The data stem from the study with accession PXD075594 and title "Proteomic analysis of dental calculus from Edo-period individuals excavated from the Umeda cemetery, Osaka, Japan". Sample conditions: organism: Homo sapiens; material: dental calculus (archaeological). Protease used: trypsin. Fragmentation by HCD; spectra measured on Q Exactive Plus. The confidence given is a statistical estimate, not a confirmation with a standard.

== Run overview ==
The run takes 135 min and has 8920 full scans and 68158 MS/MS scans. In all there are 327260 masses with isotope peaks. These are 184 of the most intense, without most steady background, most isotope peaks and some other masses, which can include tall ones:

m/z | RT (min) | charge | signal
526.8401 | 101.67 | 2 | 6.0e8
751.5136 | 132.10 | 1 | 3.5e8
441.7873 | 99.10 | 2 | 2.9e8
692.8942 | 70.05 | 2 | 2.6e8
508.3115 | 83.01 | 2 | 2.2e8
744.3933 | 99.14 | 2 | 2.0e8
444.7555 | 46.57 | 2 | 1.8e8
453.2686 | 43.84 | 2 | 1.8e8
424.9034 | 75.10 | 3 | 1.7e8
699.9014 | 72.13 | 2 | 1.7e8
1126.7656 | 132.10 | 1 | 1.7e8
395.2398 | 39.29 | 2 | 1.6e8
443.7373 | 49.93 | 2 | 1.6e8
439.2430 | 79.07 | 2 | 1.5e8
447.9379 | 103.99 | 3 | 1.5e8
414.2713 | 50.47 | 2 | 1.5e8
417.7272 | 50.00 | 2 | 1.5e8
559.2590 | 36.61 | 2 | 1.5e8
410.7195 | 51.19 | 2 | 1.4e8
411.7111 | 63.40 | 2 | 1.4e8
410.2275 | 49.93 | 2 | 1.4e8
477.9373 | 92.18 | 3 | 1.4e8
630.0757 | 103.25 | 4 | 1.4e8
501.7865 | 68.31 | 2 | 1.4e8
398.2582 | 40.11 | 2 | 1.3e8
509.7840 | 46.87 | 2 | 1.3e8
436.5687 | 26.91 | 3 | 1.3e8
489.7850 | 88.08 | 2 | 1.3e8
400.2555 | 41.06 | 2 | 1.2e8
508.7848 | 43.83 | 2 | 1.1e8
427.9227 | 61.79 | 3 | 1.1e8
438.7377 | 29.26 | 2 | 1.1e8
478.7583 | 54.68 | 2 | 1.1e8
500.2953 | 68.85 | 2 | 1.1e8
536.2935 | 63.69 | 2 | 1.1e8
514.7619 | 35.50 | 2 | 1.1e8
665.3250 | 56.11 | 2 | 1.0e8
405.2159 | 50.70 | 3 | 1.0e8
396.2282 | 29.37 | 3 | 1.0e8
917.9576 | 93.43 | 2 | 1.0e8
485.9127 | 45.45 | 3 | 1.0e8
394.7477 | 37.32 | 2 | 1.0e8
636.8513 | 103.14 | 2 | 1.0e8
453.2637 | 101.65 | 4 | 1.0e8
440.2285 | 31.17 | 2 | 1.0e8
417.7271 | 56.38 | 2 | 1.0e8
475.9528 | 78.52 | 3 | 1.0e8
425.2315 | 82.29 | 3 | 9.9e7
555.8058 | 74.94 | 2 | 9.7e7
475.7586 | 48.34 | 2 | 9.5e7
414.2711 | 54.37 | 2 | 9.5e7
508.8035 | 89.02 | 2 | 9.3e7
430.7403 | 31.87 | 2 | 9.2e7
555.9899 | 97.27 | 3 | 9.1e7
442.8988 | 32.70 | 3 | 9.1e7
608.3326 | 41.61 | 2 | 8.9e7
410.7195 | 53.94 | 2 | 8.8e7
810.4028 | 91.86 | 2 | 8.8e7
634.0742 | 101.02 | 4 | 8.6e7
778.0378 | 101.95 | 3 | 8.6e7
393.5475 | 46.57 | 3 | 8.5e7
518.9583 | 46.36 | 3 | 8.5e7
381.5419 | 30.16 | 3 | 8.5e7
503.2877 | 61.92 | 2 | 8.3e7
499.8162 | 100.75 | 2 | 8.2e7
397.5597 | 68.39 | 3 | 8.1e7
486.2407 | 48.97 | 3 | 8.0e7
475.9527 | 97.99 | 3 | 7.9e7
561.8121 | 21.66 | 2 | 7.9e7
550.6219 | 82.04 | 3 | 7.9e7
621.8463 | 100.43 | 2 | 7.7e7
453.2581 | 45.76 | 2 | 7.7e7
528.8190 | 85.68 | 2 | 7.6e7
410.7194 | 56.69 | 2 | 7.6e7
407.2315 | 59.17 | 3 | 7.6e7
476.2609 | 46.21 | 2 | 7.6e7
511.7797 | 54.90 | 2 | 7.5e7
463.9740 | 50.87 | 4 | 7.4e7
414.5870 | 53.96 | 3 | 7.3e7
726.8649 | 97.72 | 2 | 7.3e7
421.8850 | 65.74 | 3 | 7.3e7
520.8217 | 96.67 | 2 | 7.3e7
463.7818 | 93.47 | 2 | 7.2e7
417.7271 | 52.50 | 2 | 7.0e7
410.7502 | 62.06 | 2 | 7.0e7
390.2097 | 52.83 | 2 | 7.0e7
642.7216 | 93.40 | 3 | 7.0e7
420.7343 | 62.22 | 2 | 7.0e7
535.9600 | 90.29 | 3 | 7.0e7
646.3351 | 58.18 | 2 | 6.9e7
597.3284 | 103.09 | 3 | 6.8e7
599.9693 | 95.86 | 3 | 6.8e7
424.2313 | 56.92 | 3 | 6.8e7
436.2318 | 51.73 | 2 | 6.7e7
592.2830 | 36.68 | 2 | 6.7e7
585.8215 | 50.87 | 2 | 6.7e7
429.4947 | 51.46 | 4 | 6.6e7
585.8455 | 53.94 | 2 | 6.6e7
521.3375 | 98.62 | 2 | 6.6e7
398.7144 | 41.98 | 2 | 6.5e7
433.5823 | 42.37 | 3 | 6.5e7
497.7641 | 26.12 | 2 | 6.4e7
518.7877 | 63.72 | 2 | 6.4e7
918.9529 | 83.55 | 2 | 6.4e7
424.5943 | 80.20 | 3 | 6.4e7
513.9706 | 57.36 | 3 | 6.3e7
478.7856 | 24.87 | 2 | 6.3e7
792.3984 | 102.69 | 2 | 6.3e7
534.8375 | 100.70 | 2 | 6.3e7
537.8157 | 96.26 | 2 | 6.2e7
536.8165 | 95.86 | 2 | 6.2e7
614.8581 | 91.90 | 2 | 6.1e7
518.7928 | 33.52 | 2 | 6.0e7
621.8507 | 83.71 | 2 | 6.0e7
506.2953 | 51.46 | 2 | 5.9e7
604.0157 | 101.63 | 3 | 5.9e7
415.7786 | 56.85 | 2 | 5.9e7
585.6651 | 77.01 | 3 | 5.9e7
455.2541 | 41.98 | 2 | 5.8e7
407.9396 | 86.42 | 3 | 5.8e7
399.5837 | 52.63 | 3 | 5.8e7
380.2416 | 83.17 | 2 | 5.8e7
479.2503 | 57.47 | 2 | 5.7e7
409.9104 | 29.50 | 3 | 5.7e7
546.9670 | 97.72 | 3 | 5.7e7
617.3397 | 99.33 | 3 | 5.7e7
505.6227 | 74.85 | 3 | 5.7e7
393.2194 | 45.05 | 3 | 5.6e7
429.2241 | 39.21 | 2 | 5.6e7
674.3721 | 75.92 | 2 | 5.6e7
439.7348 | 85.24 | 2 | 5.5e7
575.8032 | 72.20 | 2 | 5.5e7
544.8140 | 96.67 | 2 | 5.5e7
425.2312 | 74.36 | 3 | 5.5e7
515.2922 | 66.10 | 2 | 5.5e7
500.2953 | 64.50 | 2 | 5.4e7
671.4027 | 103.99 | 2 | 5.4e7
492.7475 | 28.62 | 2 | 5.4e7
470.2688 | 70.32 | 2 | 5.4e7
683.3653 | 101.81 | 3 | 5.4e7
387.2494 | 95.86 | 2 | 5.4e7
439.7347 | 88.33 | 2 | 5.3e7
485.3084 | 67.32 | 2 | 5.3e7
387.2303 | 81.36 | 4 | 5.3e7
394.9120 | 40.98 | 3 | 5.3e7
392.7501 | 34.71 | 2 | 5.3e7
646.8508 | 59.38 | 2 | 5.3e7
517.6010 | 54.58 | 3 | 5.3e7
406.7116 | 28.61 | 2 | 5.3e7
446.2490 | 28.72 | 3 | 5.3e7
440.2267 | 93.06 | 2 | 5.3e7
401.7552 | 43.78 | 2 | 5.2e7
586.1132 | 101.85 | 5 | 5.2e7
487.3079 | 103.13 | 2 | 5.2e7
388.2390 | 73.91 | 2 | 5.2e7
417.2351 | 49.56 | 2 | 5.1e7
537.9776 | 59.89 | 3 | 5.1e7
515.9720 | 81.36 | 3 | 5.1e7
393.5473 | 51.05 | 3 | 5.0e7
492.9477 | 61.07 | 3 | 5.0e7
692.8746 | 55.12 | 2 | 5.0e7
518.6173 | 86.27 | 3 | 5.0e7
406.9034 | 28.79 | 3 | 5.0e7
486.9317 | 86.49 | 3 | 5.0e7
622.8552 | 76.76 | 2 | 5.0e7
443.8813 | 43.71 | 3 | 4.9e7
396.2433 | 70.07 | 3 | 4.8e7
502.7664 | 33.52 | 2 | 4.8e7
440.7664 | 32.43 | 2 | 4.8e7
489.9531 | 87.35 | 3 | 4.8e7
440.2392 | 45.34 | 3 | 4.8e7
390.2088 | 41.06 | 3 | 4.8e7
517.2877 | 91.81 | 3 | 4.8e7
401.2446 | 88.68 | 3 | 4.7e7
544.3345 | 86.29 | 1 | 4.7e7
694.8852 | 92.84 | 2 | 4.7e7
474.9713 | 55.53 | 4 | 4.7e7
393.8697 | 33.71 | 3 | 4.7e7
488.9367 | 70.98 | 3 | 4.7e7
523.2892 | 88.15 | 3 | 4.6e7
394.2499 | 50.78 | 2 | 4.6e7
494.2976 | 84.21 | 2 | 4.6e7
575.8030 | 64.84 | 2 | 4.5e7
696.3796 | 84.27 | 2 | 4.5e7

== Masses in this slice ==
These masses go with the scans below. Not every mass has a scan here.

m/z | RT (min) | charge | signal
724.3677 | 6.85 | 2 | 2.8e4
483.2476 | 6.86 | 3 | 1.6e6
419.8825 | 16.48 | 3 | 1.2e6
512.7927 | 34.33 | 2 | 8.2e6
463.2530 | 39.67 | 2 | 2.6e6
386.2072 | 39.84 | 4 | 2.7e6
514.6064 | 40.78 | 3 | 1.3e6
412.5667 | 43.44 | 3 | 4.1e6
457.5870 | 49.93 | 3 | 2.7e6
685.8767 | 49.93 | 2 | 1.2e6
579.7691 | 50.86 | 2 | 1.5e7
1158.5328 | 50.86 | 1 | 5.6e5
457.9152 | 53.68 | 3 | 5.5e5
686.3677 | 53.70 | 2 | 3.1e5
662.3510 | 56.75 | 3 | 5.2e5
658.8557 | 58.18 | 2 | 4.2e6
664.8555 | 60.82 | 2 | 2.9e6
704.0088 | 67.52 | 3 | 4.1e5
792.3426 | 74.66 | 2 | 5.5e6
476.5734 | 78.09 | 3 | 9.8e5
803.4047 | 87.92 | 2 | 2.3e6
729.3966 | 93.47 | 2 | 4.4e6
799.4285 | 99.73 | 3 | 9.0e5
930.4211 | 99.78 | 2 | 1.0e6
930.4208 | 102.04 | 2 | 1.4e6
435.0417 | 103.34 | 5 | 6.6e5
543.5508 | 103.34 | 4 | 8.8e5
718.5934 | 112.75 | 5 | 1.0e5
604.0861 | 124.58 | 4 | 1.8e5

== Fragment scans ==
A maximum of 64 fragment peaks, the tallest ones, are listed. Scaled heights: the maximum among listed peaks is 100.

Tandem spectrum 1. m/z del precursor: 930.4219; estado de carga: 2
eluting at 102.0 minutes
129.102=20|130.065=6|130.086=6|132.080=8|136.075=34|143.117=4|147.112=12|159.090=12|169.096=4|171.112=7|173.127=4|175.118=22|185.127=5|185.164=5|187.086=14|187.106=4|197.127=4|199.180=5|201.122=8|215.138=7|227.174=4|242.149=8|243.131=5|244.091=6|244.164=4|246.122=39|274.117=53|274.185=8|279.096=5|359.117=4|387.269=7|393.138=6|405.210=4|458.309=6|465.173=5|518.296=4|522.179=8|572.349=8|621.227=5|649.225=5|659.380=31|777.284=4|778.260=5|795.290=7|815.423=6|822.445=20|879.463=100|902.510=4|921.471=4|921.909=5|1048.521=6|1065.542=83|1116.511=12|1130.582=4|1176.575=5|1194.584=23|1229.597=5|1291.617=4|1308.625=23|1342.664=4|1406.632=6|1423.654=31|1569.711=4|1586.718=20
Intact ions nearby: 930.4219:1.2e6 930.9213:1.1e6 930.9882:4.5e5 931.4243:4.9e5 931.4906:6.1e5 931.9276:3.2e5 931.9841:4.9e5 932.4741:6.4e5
Identified fragments: 175.118: y1 +R | 274.185: y2 +V | 387.269: y3 +L | 458.309: y4 +A | 572.349: y5 +N | 659.380: y6 +S | 822.445: y7 +Y | 879.463: y8 +G | 1065.542: y9 +W | 1194.584: y10 +E | 1308.625: y11 +N | 1423.654: y12 +D | 1586.718: y13 +Y | 274.117: b2 +SW | 795.290: b6 | 1048.521: y9-17 | 1176.575: y10-18 | 1406.632: y12-17 | 649.225: b5-17 | 777.284: b6-18 | 778.260: b6-17 | 246.122: a2 | 921.909: parent-17^2 | 185.127: int(AL) | 244.091: int(NE) | 279.096: int(YD) | 359.117: int(DNE) | 393.138: int(YDN) | 465.173: int(WYD) | 522.179: int(YDNE) | 136.075: Imm-Y | 159.090: Imm-W
Candidate peptides: {"SWYDNEWGYSNALVR": 0.99}

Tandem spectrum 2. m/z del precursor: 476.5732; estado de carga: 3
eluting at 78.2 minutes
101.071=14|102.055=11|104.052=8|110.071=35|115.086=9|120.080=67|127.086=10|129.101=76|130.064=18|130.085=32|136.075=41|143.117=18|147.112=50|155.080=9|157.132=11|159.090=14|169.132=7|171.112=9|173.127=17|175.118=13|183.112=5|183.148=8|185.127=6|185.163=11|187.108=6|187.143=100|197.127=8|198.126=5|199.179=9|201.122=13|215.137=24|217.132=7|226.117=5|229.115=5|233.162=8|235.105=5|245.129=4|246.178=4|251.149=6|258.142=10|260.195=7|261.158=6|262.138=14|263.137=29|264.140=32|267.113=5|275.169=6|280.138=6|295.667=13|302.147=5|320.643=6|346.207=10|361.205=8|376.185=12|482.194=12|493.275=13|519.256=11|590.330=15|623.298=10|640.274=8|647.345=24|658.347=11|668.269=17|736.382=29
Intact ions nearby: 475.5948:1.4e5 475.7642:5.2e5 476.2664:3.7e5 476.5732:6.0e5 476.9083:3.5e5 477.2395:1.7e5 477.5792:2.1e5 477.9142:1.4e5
Identified fragments: 147.112: y1 +K | 275.169: y2 +Q | 346.207: y3 +A | 493.275: y4 +F | 590.330: y5 +P | 295.667: y5^2 | 647.345: y6 +G | 280.138: b3 +AAH | 482.194: b5 +SD | 668.269: b6 +W | 129.101: y1-18 | 130.085: y1-17 | 258.142: y2-17 | 115.086: a2 | 640.274: a6 | 302.147: int(GPF) | 101.071: Imm-Q | 110.071: Imm-H | 120.080: Imm-F | 159.090: Imm-W
Candidate peptides: {"AAHSDWLGPFAQK": 0.99}

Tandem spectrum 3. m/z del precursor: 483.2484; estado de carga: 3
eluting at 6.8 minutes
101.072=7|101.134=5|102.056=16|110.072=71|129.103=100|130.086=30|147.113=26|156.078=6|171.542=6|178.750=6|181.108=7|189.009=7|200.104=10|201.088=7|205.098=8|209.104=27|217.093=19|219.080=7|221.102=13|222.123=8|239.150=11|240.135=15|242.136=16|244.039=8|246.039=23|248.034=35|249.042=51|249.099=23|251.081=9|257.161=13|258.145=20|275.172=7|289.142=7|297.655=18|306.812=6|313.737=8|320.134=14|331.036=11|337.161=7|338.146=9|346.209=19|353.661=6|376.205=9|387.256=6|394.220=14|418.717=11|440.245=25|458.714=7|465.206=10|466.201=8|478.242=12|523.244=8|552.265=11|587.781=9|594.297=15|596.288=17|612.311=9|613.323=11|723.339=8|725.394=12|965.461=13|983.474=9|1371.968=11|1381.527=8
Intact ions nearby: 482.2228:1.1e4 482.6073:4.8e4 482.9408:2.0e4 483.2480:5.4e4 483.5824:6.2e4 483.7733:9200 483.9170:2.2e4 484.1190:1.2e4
Identified fragments: 147.113: y1 +K | 275.172: y2 +Q | 346.209: y3 +A | 242.136: y4^2 +H | 612.311: y5 +E | 725.394: y6 +L | 983.474: y8 +EE | 596.288: y10^2 +HA | 257.161: b2 +KQ | 394.220: b3 +H | 594.297: b5 +AE | 297.655: b5^2 | 723.339: b6 +E | 418.717: b7^2 +L | 965.461: b8 +E | 129.103: y1-18 | 130.086: y1-17 | 258.145: y2-17 | 587.781: y10-17^2 | 239.150: b2-18 | 240.135: b2-17 | 376.205: b3-18 | 289.142: b5-17^2 | 353.661: b6-17^2 | 320.134: int(HAE-18) | 337.161: int(QHA) | 338.146: int(HAE) | 101.072: Imm-Q | 102.056: Imm-E | 110.072: Imm-H
Candidate peptides: {"KQHAEELEHAQK": 0.99}

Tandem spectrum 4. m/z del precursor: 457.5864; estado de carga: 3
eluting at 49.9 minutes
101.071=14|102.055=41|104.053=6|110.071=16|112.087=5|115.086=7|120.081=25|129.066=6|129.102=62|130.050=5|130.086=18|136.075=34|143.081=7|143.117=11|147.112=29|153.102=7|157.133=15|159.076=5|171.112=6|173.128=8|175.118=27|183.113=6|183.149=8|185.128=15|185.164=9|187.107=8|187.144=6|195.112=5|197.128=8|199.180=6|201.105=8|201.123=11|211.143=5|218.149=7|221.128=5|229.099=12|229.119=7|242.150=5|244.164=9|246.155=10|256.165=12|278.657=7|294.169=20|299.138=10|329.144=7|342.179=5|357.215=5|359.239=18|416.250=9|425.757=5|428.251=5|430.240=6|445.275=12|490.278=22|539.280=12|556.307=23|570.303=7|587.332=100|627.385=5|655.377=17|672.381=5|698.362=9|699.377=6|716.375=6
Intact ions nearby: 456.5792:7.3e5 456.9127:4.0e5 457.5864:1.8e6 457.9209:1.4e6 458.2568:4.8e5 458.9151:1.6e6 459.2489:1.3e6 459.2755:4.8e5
Identified fragments: 175.118: y1 +R | 246.155: y2 +A | 359.239: y3 +I | 490.278: y4 +M | 587.332: y5 +P | 294.169: y5^2 | 716.375: y6 +E | 357.215: b3 +KVE | 428.251: b4 +A | 556.307: b5 +Q | 278.657: b5^2 | 655.377: b6 +V | 570.303: y5-17 | 698.362: y6-18 | 211.143: b2-17 | 539.280: b5-17 | 627.385: a6 | 329.144: int(EAQ) | 101.071: Imm-Q | 102.055: Imm-E | 104.053: Imm-M | 112.087: Imm-R-17
Candidate peptides: {"KVEAQVEPMIAR": 0.99}

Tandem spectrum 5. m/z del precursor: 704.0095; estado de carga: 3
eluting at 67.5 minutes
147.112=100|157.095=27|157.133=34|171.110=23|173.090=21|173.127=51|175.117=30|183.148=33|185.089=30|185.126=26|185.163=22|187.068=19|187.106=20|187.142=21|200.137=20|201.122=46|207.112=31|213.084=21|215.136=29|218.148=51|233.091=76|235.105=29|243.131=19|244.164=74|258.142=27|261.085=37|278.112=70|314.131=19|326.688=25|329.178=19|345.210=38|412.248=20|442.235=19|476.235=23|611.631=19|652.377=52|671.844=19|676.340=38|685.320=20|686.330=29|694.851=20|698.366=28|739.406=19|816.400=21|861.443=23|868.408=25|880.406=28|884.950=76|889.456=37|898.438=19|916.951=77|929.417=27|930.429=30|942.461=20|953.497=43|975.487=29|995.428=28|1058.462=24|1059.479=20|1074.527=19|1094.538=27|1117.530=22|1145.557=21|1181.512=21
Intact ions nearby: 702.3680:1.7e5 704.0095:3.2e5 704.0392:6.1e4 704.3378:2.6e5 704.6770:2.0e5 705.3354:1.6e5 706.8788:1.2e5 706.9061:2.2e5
Identified fragments: 147.112: y1 +K | 218.148: y2 +A | 476.235: y4 +EE | 676.340: y6 +TV | 880.406: y8 +GM[+15.9949] | 995.428: y9 +N[+0.9840] | 916.951: y17^2 | 278.112: b2 +YN | 200.137: y2-18 | 201.122: y2-17 | 329.178: y3-18 | 816.400: y8-64 | 1117.530: y11-64 | 884.950: y17-64^2 | 261.085: b2-17 | 442.235: int(ARVD) | 652.377: int(PLARVD)
Candidate peptides: {"YNPLARVDSVN[+0.9840]GM[+15.9949]TVEEAK": 0.90}

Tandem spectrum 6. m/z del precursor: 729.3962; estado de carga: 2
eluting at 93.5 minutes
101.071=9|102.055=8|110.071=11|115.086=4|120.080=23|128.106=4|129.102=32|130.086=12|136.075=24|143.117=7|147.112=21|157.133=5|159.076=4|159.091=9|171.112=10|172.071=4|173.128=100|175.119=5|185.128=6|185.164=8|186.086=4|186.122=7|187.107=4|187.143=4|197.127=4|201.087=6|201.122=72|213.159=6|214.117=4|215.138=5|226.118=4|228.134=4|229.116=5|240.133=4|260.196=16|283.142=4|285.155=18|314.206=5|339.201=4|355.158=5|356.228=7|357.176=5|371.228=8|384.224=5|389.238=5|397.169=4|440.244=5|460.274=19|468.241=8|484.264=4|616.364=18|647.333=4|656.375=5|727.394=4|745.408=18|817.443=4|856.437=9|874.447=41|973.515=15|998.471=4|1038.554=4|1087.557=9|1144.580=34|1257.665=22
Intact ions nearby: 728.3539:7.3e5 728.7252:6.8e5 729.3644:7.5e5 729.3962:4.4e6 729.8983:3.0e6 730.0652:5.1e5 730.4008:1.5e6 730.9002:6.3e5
Identified fragments: 147.112: y1 +K | 260.196: y2 +I | 389.238: y3 +E | 460.274: y4 +A | 616.364: y6 +GV | 745.408: y7 +E | 874.447: y8 +E | 973.515: y9 +V | 1087.557: y10 +N | 1144.580: y11 +G | 1257.665: y12 +L | 201.122: b2 +TV | 314.206: b3 +L | 371.228: b4 +G | 129.102: y1-18 | 130.086: y1-17 | 727.394: y7-18 | 856.437: y8-18 | 468.241: b5-17 | 173.128: a2 | 143.117: int(LG-28) | 171.112: int(LG) | 172.071: int(GN) | 185.164: int(VL-28) | 186.122: int(NV-28) | 201.087: int(AE) | 213.159: int(VL) | 214.117: int(NV) | 228.134: int(GVA) | 229.116: int(VE) | 285.155: int(LGN) | 357.176: int(EGVA) | 384.224: int(VLGN) | 102.055: Imm-E
Candidate peptides: {"TVLGNVEEGVAEIK": 0.99}

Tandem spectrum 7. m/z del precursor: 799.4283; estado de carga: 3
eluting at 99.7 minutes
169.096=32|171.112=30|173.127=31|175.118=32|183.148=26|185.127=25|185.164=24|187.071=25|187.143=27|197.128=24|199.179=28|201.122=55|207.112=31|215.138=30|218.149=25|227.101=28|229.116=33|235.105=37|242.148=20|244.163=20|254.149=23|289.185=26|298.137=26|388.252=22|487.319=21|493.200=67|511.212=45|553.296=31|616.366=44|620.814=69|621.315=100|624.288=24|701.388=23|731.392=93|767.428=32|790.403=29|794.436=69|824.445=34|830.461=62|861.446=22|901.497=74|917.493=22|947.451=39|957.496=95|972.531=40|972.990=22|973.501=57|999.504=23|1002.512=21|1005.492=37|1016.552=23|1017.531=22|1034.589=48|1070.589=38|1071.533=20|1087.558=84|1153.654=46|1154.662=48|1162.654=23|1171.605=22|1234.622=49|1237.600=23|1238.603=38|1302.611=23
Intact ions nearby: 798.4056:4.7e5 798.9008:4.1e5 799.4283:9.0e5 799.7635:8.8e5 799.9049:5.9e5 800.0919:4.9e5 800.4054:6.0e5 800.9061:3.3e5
Identified fragments: 218.149: y2 +AK | 289.185: y3 +A | 388.252: y4 +V | 487.319: y5 +V | 244.163: y5^2 | 616.366: y6 +E | 731.392: y7 +D | 830.461: y8 +V | 901.497: y9 +A | 972.531: y10 +A | 1087.558: y11 +D | 1234.622: y12 +F | 169.096: b2 +AP | 298.137: b3 +E | 767.428: b7 | 824.445: b8 +G | 1034.589: b10 +PI | 1162.654: b11 +Q | 201.122: y2-17 | 242.148: int(AAV)
Candidate peptides: {"APELKVEGPIQFDAAVDEVVAAK": 0.99}

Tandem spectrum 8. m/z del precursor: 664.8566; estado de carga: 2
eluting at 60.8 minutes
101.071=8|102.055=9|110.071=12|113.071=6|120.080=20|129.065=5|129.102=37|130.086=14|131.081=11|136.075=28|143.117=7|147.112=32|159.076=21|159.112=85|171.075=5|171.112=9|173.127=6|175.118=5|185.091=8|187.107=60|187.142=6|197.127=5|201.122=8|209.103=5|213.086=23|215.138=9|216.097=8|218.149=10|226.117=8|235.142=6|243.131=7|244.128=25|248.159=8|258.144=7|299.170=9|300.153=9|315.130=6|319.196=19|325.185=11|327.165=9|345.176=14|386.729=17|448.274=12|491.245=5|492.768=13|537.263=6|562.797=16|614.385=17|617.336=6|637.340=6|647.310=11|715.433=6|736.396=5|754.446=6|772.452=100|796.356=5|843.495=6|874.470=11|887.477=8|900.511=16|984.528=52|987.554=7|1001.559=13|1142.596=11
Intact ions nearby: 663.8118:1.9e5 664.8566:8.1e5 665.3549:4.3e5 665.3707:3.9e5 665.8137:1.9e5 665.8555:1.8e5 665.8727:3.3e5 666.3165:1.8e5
Identified fragments: 147.112: y1 +K | 248.159: y2 +T | 448.274: y4 +SL | 772.452: y8 | 386.729: y8^2 | 887.477: y9 +D | 984.528: y10 +P | 492.768: y10^2 | 1142.596: y12 +GT | 187.107: b2 +SV | 244.128: b3 +G | 345.176: b4 +T | 129.102: y1-18 | 130.086: y1-17 | 754.446: y8-18 | 562.797: y12-18^2 | 226.117: b3-18 | 327.165: b4-18 | 159.112: a2 | 101.071: int(GA-28) | 129.065: int(GA) | 131.081: int(GT-28) | 143.117: int(AV-28) | 159.076: int(GT) | 171.112: int(AV) | 173.127: int(SL-28) | 185.091: int(PD-28) | 187.142: int(LT-28) | 197.127: int(LT-18) | 201.122: int(SL) | 213.086: int(PD) | 215.138: int(LT) | 258.144: int(VGT) | 325.185: int(PGAV) | 537.263: int(PDPGAV)
Candidate peptides: {"SVGTPDPGAVSLTK": 0.99}

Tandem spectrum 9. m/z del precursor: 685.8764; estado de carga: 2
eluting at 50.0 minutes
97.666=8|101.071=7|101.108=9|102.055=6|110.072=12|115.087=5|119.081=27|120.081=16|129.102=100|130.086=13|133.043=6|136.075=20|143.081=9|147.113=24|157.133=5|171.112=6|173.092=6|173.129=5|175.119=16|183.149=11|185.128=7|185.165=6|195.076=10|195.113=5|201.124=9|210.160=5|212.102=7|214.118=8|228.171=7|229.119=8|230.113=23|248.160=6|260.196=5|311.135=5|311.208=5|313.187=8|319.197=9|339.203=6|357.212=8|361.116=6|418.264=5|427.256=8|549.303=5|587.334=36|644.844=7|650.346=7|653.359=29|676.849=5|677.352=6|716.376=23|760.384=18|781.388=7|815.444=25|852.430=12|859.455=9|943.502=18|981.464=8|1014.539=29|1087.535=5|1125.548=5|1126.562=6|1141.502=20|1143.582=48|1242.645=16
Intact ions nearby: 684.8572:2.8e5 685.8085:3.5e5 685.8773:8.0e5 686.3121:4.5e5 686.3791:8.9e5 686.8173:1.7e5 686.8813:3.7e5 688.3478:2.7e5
Same neutral mass as scan 4, at another charge and at about the same time. Shared peaks include that scan's b3, y1, y5 and y6.
Identified fragments: 175.119: y1 +R | 587.334: y5 | 716.376: y6 +E | 815.444: y7 +V | 943.502: y8 +Q | 1014.539: y9 +A | 1143.582: y10 +E | 1242.645: y11 +V | 228.171: b2 +KV | 357.212: b3 +E | 1126.562: y10-17 | 210.160: b2-18 | 339.203: b3-18 | 101.108: a1 | 101.071: Imm-Q | 102.055: Imm-E
Candidate peptides: {"KVEAQVEPMIAR": 0.99}

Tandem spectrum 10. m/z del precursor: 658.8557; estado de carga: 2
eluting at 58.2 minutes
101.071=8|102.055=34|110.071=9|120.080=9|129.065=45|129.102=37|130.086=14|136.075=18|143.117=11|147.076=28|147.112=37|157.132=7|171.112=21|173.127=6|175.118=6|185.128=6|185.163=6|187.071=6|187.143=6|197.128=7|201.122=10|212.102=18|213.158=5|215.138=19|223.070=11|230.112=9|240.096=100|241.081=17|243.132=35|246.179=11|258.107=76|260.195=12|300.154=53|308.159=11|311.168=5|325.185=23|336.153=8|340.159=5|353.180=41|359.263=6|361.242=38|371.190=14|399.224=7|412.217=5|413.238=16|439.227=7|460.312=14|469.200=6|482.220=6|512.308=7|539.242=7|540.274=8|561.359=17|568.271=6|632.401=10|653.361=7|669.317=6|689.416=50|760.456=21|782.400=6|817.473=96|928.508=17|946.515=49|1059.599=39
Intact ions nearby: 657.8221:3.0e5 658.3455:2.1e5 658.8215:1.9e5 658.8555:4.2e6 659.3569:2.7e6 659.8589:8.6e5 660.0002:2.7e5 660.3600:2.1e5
Identified fragments: 147.112: y1 +K | 260.195: y2 +L | 361.242: y3 +T | 460.312: y4 +V | 561.359: y5 +T | 632.401: y6 +A | 689.416: y7 +G | 760.456: y8 +A | 817.473: y9 +G | 946.515: y10 +E | 1059.599: y11 +L | 258.107: b2 +EQ | 371.190: b3 +L | 129.102: y1-18 | 130.086: y1-17 | 928.508: y10-18 | 240.096: b2-18 | 241.081: b2-17 | 353.180: b3-18 | 482.220: b4-18 | 539.242: b5-18 | 102.055: a1 | 230.112: a2 | 129.065: int(GA) | 173.127: int(TV-28) | 187.071: int(EG) | 187.143: int(TL-28) | 197.128: int(TL-18) | 201.122: int(TV) | 215.138: int(TL) | 243.132: int(LE) | 300.154: int(LEG) | 101.071: Imm-Q
Candidate peptides: {"EQLEGAGATVTLK": 0.99}

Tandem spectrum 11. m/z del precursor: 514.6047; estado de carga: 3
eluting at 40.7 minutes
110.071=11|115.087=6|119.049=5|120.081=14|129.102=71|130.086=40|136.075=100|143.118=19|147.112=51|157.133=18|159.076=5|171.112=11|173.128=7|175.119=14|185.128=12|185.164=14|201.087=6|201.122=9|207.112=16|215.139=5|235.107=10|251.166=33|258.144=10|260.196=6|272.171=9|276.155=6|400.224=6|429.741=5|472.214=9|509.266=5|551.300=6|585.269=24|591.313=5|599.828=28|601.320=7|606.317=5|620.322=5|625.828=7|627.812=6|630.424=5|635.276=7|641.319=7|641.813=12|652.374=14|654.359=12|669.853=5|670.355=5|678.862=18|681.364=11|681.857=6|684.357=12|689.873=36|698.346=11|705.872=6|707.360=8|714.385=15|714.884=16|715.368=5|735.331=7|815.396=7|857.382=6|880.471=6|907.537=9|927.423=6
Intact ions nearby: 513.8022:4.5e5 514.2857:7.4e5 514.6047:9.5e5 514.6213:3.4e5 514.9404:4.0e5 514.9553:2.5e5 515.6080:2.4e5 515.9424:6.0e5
Identified fragments: 147.112: y1 +K | 260.196: y2 +I | 630.424: y5 +TRI | 907.537: y8 +GGY | 654.359: y11^2 +ERN[+0.9840] | 689.873: y12^2 +A | 235.107: b2 +YA | 635.276: b5 +ERN[+0.9840] | 585.269: b10^2 | 641.813: b11^2 +I | 698.346: b12^2 +I | 129.102: y1-18 | 130.086: y1-17 | 681.364: y12-17^2 | 207.112: a2 | 472.214: int(AERN[+0.9840]) | 136.075: Imm-Y
Candidate peptides: {"YAERN[+0.9840]GGYTRIIK": 0.75, "YAERN[+0.9840]GGYTRILK": 0.20}
The sequence fits with Ile and with Leu.

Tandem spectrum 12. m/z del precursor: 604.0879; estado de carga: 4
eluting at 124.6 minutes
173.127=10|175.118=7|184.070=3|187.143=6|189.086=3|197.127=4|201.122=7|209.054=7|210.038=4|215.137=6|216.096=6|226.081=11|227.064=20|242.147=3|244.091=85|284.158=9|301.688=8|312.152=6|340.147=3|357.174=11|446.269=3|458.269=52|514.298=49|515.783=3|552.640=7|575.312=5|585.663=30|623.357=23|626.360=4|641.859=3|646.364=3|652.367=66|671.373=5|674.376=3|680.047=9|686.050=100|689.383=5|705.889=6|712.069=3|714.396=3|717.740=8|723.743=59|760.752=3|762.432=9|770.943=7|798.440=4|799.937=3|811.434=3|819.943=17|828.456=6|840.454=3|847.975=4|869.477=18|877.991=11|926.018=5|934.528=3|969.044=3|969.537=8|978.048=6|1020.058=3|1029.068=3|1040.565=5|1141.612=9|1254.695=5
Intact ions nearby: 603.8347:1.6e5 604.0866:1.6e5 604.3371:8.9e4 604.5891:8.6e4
Identified fragments: 175.118: y1 +R | 446.269: y4 +LAS | 301.688: y5^2 +R | 458.269: y8^2 +LAE | 515.783: y9^2 +D | 714.396: y12^2 +QIR | 770.943: y13^2 +I | 514.298: y13^3 | 828.456: y14^2 +D | 552.640: y14^3 | 877.991: y15^2 +V | 585.663: y15^3 | 934.528: y16^2 +I | 623.357: y16^3 | 978.048: y17^2 +S | 652.367: y17^3 | 686.050: y18^3 +T | 723.743: y19^3 +L | 244.091: b2 +DQ | 357.174: b3 +L | 1040.565: b18^2 | 641.859: y11-17^2 | 705.889: y12-17^2 | 762.432: y13-17^2 | 819.943: y14-17^2 | 869.477: y15-17^2 | 926.018: y16-17^2 | 969.044: y17-18^2 | 969.537: y17-17^2 | 1020.058: y18-17^2 | 226.081: b2-18 | 227.064: b2-17 | 340.147: b3-17 | 216.096: a2 | 173.127: int(SI-28) | 187.143: int(LT-28) | 189.086: int(TS) | 197.127: int(LT-18) | 201.122: int(SI) | 215.137: int(LT) | 242.147: int(QL)
Candidate peptides: {"DQLTSIVDIQIRDLAERLASR with an M+1 precursor": 0.99}

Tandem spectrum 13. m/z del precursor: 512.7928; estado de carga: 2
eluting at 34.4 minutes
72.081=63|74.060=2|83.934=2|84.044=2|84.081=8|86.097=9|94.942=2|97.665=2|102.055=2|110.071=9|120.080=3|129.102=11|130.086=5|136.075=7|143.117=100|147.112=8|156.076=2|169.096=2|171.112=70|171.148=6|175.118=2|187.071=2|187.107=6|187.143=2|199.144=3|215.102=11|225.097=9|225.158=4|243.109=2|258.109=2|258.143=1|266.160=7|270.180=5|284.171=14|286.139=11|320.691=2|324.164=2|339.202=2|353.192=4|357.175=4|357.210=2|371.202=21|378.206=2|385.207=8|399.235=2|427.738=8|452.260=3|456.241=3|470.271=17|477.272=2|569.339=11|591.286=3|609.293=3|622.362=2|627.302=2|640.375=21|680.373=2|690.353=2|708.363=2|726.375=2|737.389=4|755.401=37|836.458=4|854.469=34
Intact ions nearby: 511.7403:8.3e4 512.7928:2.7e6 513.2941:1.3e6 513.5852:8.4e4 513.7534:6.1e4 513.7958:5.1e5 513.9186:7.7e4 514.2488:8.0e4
Identified fragments: 147.112: y1 +K | 284.171: y2 +H | 371.202: y3 +S | 470.271: y4 +V | 569.339: y5 +V | 640.375: y6 +A | 320.691: y6^2 | 755.401: y7 +D | 378.206: y7^2 | 854.469: y8 +V | 427.738: y8^2 | 477.272: y9^2 +V | 171.112: b2 +AV | 270.180: b3 +V | 385.207: b4 +D | 456.241: b5 +A | 129.102: y1-18 | 130.086: y1-17 | 266.160: y2-18 | 353.192: y3-18 | 452.260: y4-18 | 622.362: y6-18 | 737.389: y7-18 | 836.458: y8-18 | 143.117: a2 | 357.210: a4 | 169.096: int(VS-18) | 171.148: int(VV-28) | 187.071: int(DA) | 187.107: int(VS) | 199.144: int(VV) | 215.102: int(VD) | 225.097: int(SH) | 286.139: int(VDA) | 324.164: int(VSH) | 72.081: Imm-V | 84.081: Imm-K-17 | 110.071: Imm-H
Candidate peptides: {"AVVDAVVSHK": 0.99}

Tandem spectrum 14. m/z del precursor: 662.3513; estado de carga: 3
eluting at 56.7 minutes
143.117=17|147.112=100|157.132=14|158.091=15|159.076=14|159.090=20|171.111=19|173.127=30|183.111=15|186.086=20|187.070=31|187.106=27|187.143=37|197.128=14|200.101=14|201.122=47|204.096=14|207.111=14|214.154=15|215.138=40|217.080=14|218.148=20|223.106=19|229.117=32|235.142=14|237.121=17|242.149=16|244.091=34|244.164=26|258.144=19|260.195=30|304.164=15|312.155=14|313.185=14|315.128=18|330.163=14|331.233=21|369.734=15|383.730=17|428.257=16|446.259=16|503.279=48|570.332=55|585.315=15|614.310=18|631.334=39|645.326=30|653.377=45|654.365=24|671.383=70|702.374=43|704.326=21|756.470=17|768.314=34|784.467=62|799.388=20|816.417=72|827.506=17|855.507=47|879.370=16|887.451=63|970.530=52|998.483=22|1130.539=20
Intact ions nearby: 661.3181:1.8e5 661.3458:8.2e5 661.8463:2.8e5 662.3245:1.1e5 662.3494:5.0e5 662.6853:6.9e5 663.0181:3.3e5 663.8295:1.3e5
Identified fragments: 147.112: y1 +K | 260.195: y2 +I | 331.233: y3 +A | 446.259: y4 +D | 503.279: y5 +G | 631.334: y6 +Q | 702.374: y7 +A | 816.417: y8 +N | 887.451: y9 +A | 1130.539: y11 +DQ | 570.332: b5 | 671.383: b6 +T | 784.467: b7 +L | 855.507: b8 +A | 428.257: b8^2 | 970.530: b9 +D | 585.315: b11^2 +QA | 614.310: y6-17 | 799.388: y8-17 | 998.483: y10-17 | 653.377: b6-18 | 383.730: b7-18^2 | 756.470: a7 | 827.506: a8 | 158.091: int(AN-28) | 159.076: int(AD-28) | 186.086: int(AN) | 187.070: int(AD) | 187.143: int(LT-28) | 197.128: int(LT-18) | 200.101: int(QA) | 215.138: int(LT) | 244.091: int(DQ) | 313.185: int(QAL) | 315.128: int(ADQ)
Candidate peptides: {"TRQALTLADQANAQGDAIK": 0.99}

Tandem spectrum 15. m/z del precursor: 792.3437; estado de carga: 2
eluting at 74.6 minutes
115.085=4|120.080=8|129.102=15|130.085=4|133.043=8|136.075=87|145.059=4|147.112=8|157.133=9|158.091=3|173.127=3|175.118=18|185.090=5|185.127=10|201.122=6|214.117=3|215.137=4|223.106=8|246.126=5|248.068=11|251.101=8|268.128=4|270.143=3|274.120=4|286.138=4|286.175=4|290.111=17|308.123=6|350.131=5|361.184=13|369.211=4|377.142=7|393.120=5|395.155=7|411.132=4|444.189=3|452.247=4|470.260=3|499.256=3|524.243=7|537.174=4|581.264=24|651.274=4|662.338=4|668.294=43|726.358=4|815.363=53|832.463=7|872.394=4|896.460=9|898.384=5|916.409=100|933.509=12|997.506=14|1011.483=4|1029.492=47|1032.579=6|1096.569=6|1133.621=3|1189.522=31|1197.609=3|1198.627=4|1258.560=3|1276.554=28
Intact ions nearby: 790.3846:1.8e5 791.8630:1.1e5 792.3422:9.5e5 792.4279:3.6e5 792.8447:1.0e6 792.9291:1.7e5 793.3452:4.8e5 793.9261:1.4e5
Identified fragments: 175.118: y1 +R | 361.184: y3 +GE | 524.243: y4 +Y | 581.264: y5 +G | 668.294: y6 +S | 815.363: y7 +F | 916.409: y8 +T | 1029.492: y9 +L | 1189.522: y10 +C[+57.0215] | 1276.554: y11 +S | 145.059: b2 +GS | 308.123: b3 +Y | 395.155: b4 +S | 158.091: y1-17 | 651.274: y6-17 | 1011.483: y9-18 | 290.111: b3-18 | 377.142: b4-18 | 537.174: b5-18 | 215.137: int(LT) | 223.106: int(SY-28) | 246.126: int(C[+57.0215]L-28) | 248.068: int(SC[+57.0215]) | 251.101: int(SY) | 274.120: int(C[+57.0215]L) | 350.131: int(YGE) | 393.120: int(YSC[+57.0215]-18) | 411.132: int(YSC[+57.0215]) | 120.080: Imm-F | 133.043: Imm-C(cam) | 136.075: Imm-Y
Candidate peptides: {"GSYSC[+57.0215]LTFSGYGER": 0.99}

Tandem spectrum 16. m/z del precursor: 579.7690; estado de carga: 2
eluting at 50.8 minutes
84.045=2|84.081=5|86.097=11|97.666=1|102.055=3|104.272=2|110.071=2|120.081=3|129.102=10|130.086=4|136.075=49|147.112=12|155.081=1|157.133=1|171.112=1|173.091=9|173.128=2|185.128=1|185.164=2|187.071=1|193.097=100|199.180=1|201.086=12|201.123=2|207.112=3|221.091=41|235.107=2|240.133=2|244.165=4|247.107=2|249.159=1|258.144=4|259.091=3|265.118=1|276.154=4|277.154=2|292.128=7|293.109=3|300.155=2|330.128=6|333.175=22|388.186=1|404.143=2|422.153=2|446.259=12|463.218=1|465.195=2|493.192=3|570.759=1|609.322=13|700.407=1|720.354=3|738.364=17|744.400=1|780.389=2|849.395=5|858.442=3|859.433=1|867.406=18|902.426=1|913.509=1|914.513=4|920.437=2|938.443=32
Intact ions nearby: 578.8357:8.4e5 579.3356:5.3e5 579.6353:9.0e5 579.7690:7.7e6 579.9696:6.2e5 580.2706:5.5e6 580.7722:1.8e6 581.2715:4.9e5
Identified fragments: 147.112: y1 +K | 276.154: y2 +E | 333.175: y3 +G | 446.259: y4 +L | 609.322: y5 +Y | 738.364: y6 +E | 867.406: y7 +E | 938.443: y8 +A | 221.091: b2 +GY | 292.128: b3 +A | 129.102: y1-18 | 130.086: y1-17 | 258.144: y2-18 | 720.354: y6-18 | 849.395: y7-18 | 920.437: y8-18 | 193.097: a2 | 570.759: parent-18^2 | 171.112: int(LG) | 173.091: int(AE-28) | 187.071: int(GE) | 201.086: int(AE) | 207.112: int(YA-28) | 235.107: int(YA) | 249.159: int(YL-28) | 259.091: int(EE) | 277.154: int(YL) | 300.155: int(LGE) | 330.128: int(AEE) | 404.143: int(EEY-18) | 422.153: int(EEY) | 463.218: int(EYLG) | 493.192: int(YAEE) | 84.045: Imm-E-18 | 84.081: Imm-K-17 | 86.097: Imm-L/I | 102.055: Imm-E | 136.075: Imm-Y
Candidate peptides: {"GYAEEYLGEK": 0.99}

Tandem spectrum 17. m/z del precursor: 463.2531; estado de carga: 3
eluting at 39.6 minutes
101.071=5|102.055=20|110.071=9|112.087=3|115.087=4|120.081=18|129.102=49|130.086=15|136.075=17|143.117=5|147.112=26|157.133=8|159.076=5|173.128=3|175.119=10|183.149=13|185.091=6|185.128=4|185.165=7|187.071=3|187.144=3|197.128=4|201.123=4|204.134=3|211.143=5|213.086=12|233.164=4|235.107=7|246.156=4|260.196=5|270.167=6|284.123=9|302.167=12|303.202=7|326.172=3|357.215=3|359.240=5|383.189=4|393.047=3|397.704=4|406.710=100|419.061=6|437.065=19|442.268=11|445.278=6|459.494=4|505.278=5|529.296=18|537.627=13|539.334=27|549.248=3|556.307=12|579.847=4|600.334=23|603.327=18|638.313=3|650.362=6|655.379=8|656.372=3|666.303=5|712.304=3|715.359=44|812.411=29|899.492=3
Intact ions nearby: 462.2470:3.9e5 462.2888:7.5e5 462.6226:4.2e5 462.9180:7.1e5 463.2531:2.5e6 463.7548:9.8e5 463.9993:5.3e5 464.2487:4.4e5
Identified fragments: 175.119: y1 +R | 246.156: y2 +A | 359.240: y3 +I | 603.327: y5 +PM[+15.9949] | 302.167: y5^2 | 357.215: b3 +KVE | 556.307: b5 +AQ | 655.379: b6 +V | 270.167: y5-64^2 | 211.143: b2-17 | 101.071: Imm-Q | 102.055: Imm-E | 112.087: Imm-R-17
Candidate peptides: {"KVEAQVEPM[+15.9949]IAR with an M+1 precursor": 0.85}

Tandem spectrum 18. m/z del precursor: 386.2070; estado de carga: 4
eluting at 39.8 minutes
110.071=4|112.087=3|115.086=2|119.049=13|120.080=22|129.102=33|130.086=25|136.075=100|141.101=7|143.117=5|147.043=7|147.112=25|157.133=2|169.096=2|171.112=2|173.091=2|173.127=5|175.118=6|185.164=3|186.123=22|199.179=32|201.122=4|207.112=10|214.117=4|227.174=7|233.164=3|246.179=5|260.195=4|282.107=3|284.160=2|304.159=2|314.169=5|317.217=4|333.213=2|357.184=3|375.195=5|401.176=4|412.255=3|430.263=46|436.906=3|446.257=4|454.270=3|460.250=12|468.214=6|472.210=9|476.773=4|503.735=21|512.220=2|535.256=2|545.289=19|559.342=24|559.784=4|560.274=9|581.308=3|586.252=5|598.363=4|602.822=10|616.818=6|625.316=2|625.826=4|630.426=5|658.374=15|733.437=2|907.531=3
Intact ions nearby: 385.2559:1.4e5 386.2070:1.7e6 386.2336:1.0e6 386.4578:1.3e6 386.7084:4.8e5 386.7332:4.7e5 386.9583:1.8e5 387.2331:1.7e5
Identified fragments: 147.112: y1 +K | 260.195: y2 +I | 630.426: y5 +TRI | 907.531: y8 +GGY | 454.270: y8^2 | 460.250: y12^3 | 129.102: y1-18 | 130.086: y1-17 | 207.112: a2 | 357.184: int(AER) | 401.176: int(ERN[+0.9840]) | 472.210: int(AERN[+0.9840]) | 112.087: Imm-R-17 | 136.075: Imm-Y
Candidate peptides: {"YAERN[+0.9840]GGYTRIIK": 0.55, "YAERN[+0.9840]GGYTRILK": 0.15}
The sequence fits with Ile and with Leu.

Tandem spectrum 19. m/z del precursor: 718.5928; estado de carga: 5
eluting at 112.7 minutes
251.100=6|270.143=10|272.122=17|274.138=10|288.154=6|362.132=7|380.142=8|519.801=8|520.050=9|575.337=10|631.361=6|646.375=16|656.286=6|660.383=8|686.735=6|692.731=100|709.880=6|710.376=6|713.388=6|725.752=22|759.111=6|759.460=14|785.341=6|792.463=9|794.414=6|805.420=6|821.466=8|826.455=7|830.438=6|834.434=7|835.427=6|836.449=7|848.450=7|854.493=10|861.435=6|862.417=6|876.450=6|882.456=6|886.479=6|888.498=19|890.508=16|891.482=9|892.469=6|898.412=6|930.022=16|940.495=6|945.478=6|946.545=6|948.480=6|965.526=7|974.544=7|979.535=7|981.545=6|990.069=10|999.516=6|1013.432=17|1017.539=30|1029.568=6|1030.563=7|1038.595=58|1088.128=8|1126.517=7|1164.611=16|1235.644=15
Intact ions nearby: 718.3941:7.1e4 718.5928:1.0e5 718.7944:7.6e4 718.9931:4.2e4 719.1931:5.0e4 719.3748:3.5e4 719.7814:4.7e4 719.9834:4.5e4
Identified fragments: 660.383: y6 | 854.493: y15^2 | 946.545: y17^2 +IA | 631.361: y17^3 | 990.069: y18^2 +S | 1038.595: y19^2 +P | 692.731: y19^3 | 1088.128: y20^2 +V | 725.752: y20^3 | 792.463: y22^3 +TV | 821.466: y23^3 +S | 251.100: b2 +YS | 380.142: b3 +E | 656.286: b5 +YL | 785.341: b6 +E | 898.412: b7 +L | 1013.432: b8 +D | 1126.517: b9 +L | 981.545: y18-17^2 | 1029.568: y19-18^2 | 362.132: b3-18 | 270.143: int(STV-18) | 288.154: int(STV)
Candidate peptides: {"YSEYLELDLSTVVPSIAGPKRPQDRILLSEAK with an M+1 precursor": 0.90}

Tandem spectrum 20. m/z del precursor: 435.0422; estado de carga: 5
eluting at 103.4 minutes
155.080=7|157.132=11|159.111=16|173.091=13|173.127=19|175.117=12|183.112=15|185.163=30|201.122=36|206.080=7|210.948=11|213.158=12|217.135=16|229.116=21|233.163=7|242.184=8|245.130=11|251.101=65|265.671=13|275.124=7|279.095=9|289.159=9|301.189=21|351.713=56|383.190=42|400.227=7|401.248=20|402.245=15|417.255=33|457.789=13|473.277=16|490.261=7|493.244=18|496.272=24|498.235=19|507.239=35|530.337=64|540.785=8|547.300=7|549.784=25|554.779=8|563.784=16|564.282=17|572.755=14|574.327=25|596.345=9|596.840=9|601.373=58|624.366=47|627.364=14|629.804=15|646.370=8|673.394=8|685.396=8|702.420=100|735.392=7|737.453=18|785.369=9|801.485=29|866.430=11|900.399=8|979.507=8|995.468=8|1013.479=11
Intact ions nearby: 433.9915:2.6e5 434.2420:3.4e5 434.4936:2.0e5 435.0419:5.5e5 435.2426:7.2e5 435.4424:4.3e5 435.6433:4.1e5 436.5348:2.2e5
Identified fragments: 417.255: y3 +NRK | 530.337: y4 +L | 265.671: y4^2 | 601.373: y5 +A | 301.189: y5^2 | 702.420: y6 +T | 351.713: y6^2 | 801.485: y7 +V | 401.248: y7^2 | 457.789: y8^2 +L | 229.116: b2 +ID | 1013.479: b8 | 507.239: b8^2 | 563.784: b9^2 +L | 400.227: y3-17 | 685.396: y6-17 | 995.468: b8-18 | 498.235: b8-18^2 | 554.779: b9-18^2 | 201.122: a2 | 155.080: int(TA-18) | 173.091: int(TA) | 185.163: int(LV-28) | 213.158: int(LV) | 217.135: int(LM-28) | 245.130: int(LM) | 251.101: int(DY-28) | 275.124: int(HH) | 279.095: int(DY) | 564.282: b9^2 13C
Candidate peptides: {"IDYFLHHSLMLVTALNRK": 0.99}

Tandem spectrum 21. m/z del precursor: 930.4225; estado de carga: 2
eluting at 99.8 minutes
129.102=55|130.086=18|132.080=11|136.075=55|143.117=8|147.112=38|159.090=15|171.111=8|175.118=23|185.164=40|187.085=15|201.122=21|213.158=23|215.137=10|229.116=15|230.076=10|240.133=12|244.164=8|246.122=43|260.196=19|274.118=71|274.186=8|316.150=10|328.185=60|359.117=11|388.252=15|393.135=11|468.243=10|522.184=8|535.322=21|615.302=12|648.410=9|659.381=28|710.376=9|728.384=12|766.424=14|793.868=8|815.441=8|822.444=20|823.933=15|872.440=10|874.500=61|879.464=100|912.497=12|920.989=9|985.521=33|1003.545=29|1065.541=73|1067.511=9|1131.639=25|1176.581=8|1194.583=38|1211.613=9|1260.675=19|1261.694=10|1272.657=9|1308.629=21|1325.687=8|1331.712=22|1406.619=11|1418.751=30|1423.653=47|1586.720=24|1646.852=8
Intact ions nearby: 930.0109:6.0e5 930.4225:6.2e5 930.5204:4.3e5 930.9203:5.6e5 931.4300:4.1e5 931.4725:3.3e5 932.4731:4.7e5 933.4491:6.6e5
The same precursor as scan 1, but 2 min earlier. Shared peaks include scan 1's y6, y7, y8, y9, y10, y11, y12 and y13.
Identified fragments: 175.118: y1 +R | 274.186: y2 +V | 659.381: y6 | 822.444: y7 +Y | 879.464: y8 +G | 1065.541: y9 +W | 1194.583: y10 +E | 1308.629: y11 +N | 1423.653: y12 +D | 1586.720: y13 +Y | 793.868: y13^2 | 274.118: b2 +SW | 1176.581: y10-18 | 1406.619: y12-17 | 246.122: a2 | 185.164: int(LV-28) | 213.158: int(LV) | 230.076: int(DN) | 359.117: int(DNE) | 393.135: int(YDN) | 522.184: int(YDNE) | 136.075: Imm-Y | 159.090: Imm-W
Candidate peptides: {"SWYDNEWGYSNALVR": 0.99}

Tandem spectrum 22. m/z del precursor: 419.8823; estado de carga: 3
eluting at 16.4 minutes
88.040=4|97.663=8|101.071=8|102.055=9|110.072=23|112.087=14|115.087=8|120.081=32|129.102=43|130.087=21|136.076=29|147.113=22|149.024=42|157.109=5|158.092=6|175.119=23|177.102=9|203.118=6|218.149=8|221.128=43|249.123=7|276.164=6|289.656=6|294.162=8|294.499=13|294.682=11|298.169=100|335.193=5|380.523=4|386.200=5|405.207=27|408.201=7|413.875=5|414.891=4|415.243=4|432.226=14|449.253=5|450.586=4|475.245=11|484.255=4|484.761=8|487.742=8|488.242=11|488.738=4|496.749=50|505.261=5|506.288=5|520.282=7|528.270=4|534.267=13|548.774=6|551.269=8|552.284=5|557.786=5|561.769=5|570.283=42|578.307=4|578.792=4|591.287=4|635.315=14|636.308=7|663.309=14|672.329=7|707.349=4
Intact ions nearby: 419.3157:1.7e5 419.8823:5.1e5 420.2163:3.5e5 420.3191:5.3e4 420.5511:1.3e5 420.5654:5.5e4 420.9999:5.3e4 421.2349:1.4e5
Identified fragments: 175.119: y1 +R | 276.164: y2 +T | 298.169: y4^2 +YR | 294.162: y6^3 +RE | 505.261: y7^2 +E | 578.792: y8^2 +F | 386.200: y8^3 | 249.123: b2 +TF | 534.267: b4 +ER | 663.309: b5 +E | 157.109: y1-18 | 158.092: y1-17 | 415.243: y3-17 | 578.307: y4-17 | 289.656: y4-17^2 | 707.349: y5-17 | 432.226: y6-17^2 | 496.749: y7-17^2 | 570.283: y8-17^2 | 221.128: a2 | 635.315: a5 | 413.875: parent-18^3 | 102.055: Imm-E | 112.087: Imm-R-17 | 120.081: Imm-F | 136.076: Imm-Y
Candidate peptides: {"TFEREYRTR": 0.99}

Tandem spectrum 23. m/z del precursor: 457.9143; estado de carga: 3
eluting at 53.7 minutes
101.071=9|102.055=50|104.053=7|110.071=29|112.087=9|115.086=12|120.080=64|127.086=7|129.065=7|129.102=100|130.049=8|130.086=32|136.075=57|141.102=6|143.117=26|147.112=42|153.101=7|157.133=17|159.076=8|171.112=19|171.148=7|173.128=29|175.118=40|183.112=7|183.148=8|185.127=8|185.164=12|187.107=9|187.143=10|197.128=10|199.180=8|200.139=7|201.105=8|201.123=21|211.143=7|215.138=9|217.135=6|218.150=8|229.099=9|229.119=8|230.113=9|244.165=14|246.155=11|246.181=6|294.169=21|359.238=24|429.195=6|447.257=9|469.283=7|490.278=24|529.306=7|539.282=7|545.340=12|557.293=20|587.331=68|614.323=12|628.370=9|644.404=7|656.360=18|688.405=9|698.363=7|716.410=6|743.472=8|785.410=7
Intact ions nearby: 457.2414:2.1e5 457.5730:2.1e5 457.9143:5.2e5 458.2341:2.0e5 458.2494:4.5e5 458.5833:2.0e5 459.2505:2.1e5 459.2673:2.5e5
Relative to scan 4, this peptide measures about 0.98 Da heavier. Recurring here: that scan's y1, y2, y3, y4, y5 and y5^2. Shifted by that mass: that scan's b5 to 557.293, b6 to 656.360.
Identified fragments: 175.118: y1 +R | 246.155: y2 +A | 359.238: y3 +I | 490.278: y4 +M | 587.331: y5 +P | 294.169: y5^2 | 557.293: b5 | 656.360: b6 +V | 698.363: y6-18 | 211.143: b2-17 | 539.282: b5-18 | 429.195: int(VEAQ[+0.9840]) | 102.055: Imm-E | 104.053: Imm-M | 112.087: Imm-R-17
Candidate peptides: {"KVEAQ[+0.9840]VEPMIAR": 0.95}

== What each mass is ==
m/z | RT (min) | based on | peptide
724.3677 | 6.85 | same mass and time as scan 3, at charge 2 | KQHAEELEHAQK
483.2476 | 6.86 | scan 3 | KQHAEELEHAQK
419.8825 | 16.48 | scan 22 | TFEREYRTR
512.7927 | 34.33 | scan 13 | AVVDAVVSHK
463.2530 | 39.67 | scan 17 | KVEAQVEPM[+15.9949]IAR with an M+1 precursor
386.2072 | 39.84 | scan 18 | YAERN[+0.9840]GGYTRIIK (uncertain)
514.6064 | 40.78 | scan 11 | YAERN[+0.9840]GGYTRIIK (I or L uncertain)
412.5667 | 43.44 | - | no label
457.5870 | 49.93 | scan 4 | KVEAQVEPMIAR
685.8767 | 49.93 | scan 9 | KVEAQVEPMIAR
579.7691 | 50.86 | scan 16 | GYAEEYLGEK
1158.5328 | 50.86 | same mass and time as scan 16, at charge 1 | GYAEEYLGEK
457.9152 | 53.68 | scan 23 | KVEAQ[+0.9840]VEPMIAR
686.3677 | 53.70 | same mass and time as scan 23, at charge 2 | KVEAQ[+0.9840]VEPMIAR
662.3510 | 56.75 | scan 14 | TRQALTLADQANAQGDAIK
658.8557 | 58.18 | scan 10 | EQLEGAGATVTLK
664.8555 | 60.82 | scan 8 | SVGTPDPGAVSLTK
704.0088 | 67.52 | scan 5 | YNPLARVDSVN[+0.9840]GM[+15.9949]TVEEAK
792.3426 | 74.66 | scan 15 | GSYSC[+57.0215]LTFSGYGER
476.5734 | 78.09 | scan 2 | AAHSDWLGPFAQK
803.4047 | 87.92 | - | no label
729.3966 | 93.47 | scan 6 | TVLGNVEEGVAEIK
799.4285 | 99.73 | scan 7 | APELKVEGPIQFDAAVDEVVAAK
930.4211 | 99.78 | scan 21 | SWYDNEWGYSNALVR
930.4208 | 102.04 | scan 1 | SWYDNEWGYSNALVR
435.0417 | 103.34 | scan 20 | IDYFLHHSLMLVTALNRK
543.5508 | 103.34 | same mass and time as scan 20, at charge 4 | IDYFLHHSLMLVTALNRK
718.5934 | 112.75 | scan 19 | YSEYLELDLSTVVPSIAGPKRPQDRILLSEAK with an M+1 precursor
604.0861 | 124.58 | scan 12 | DQLTSIVDIQIRDLAERLASR with an M+1 precursor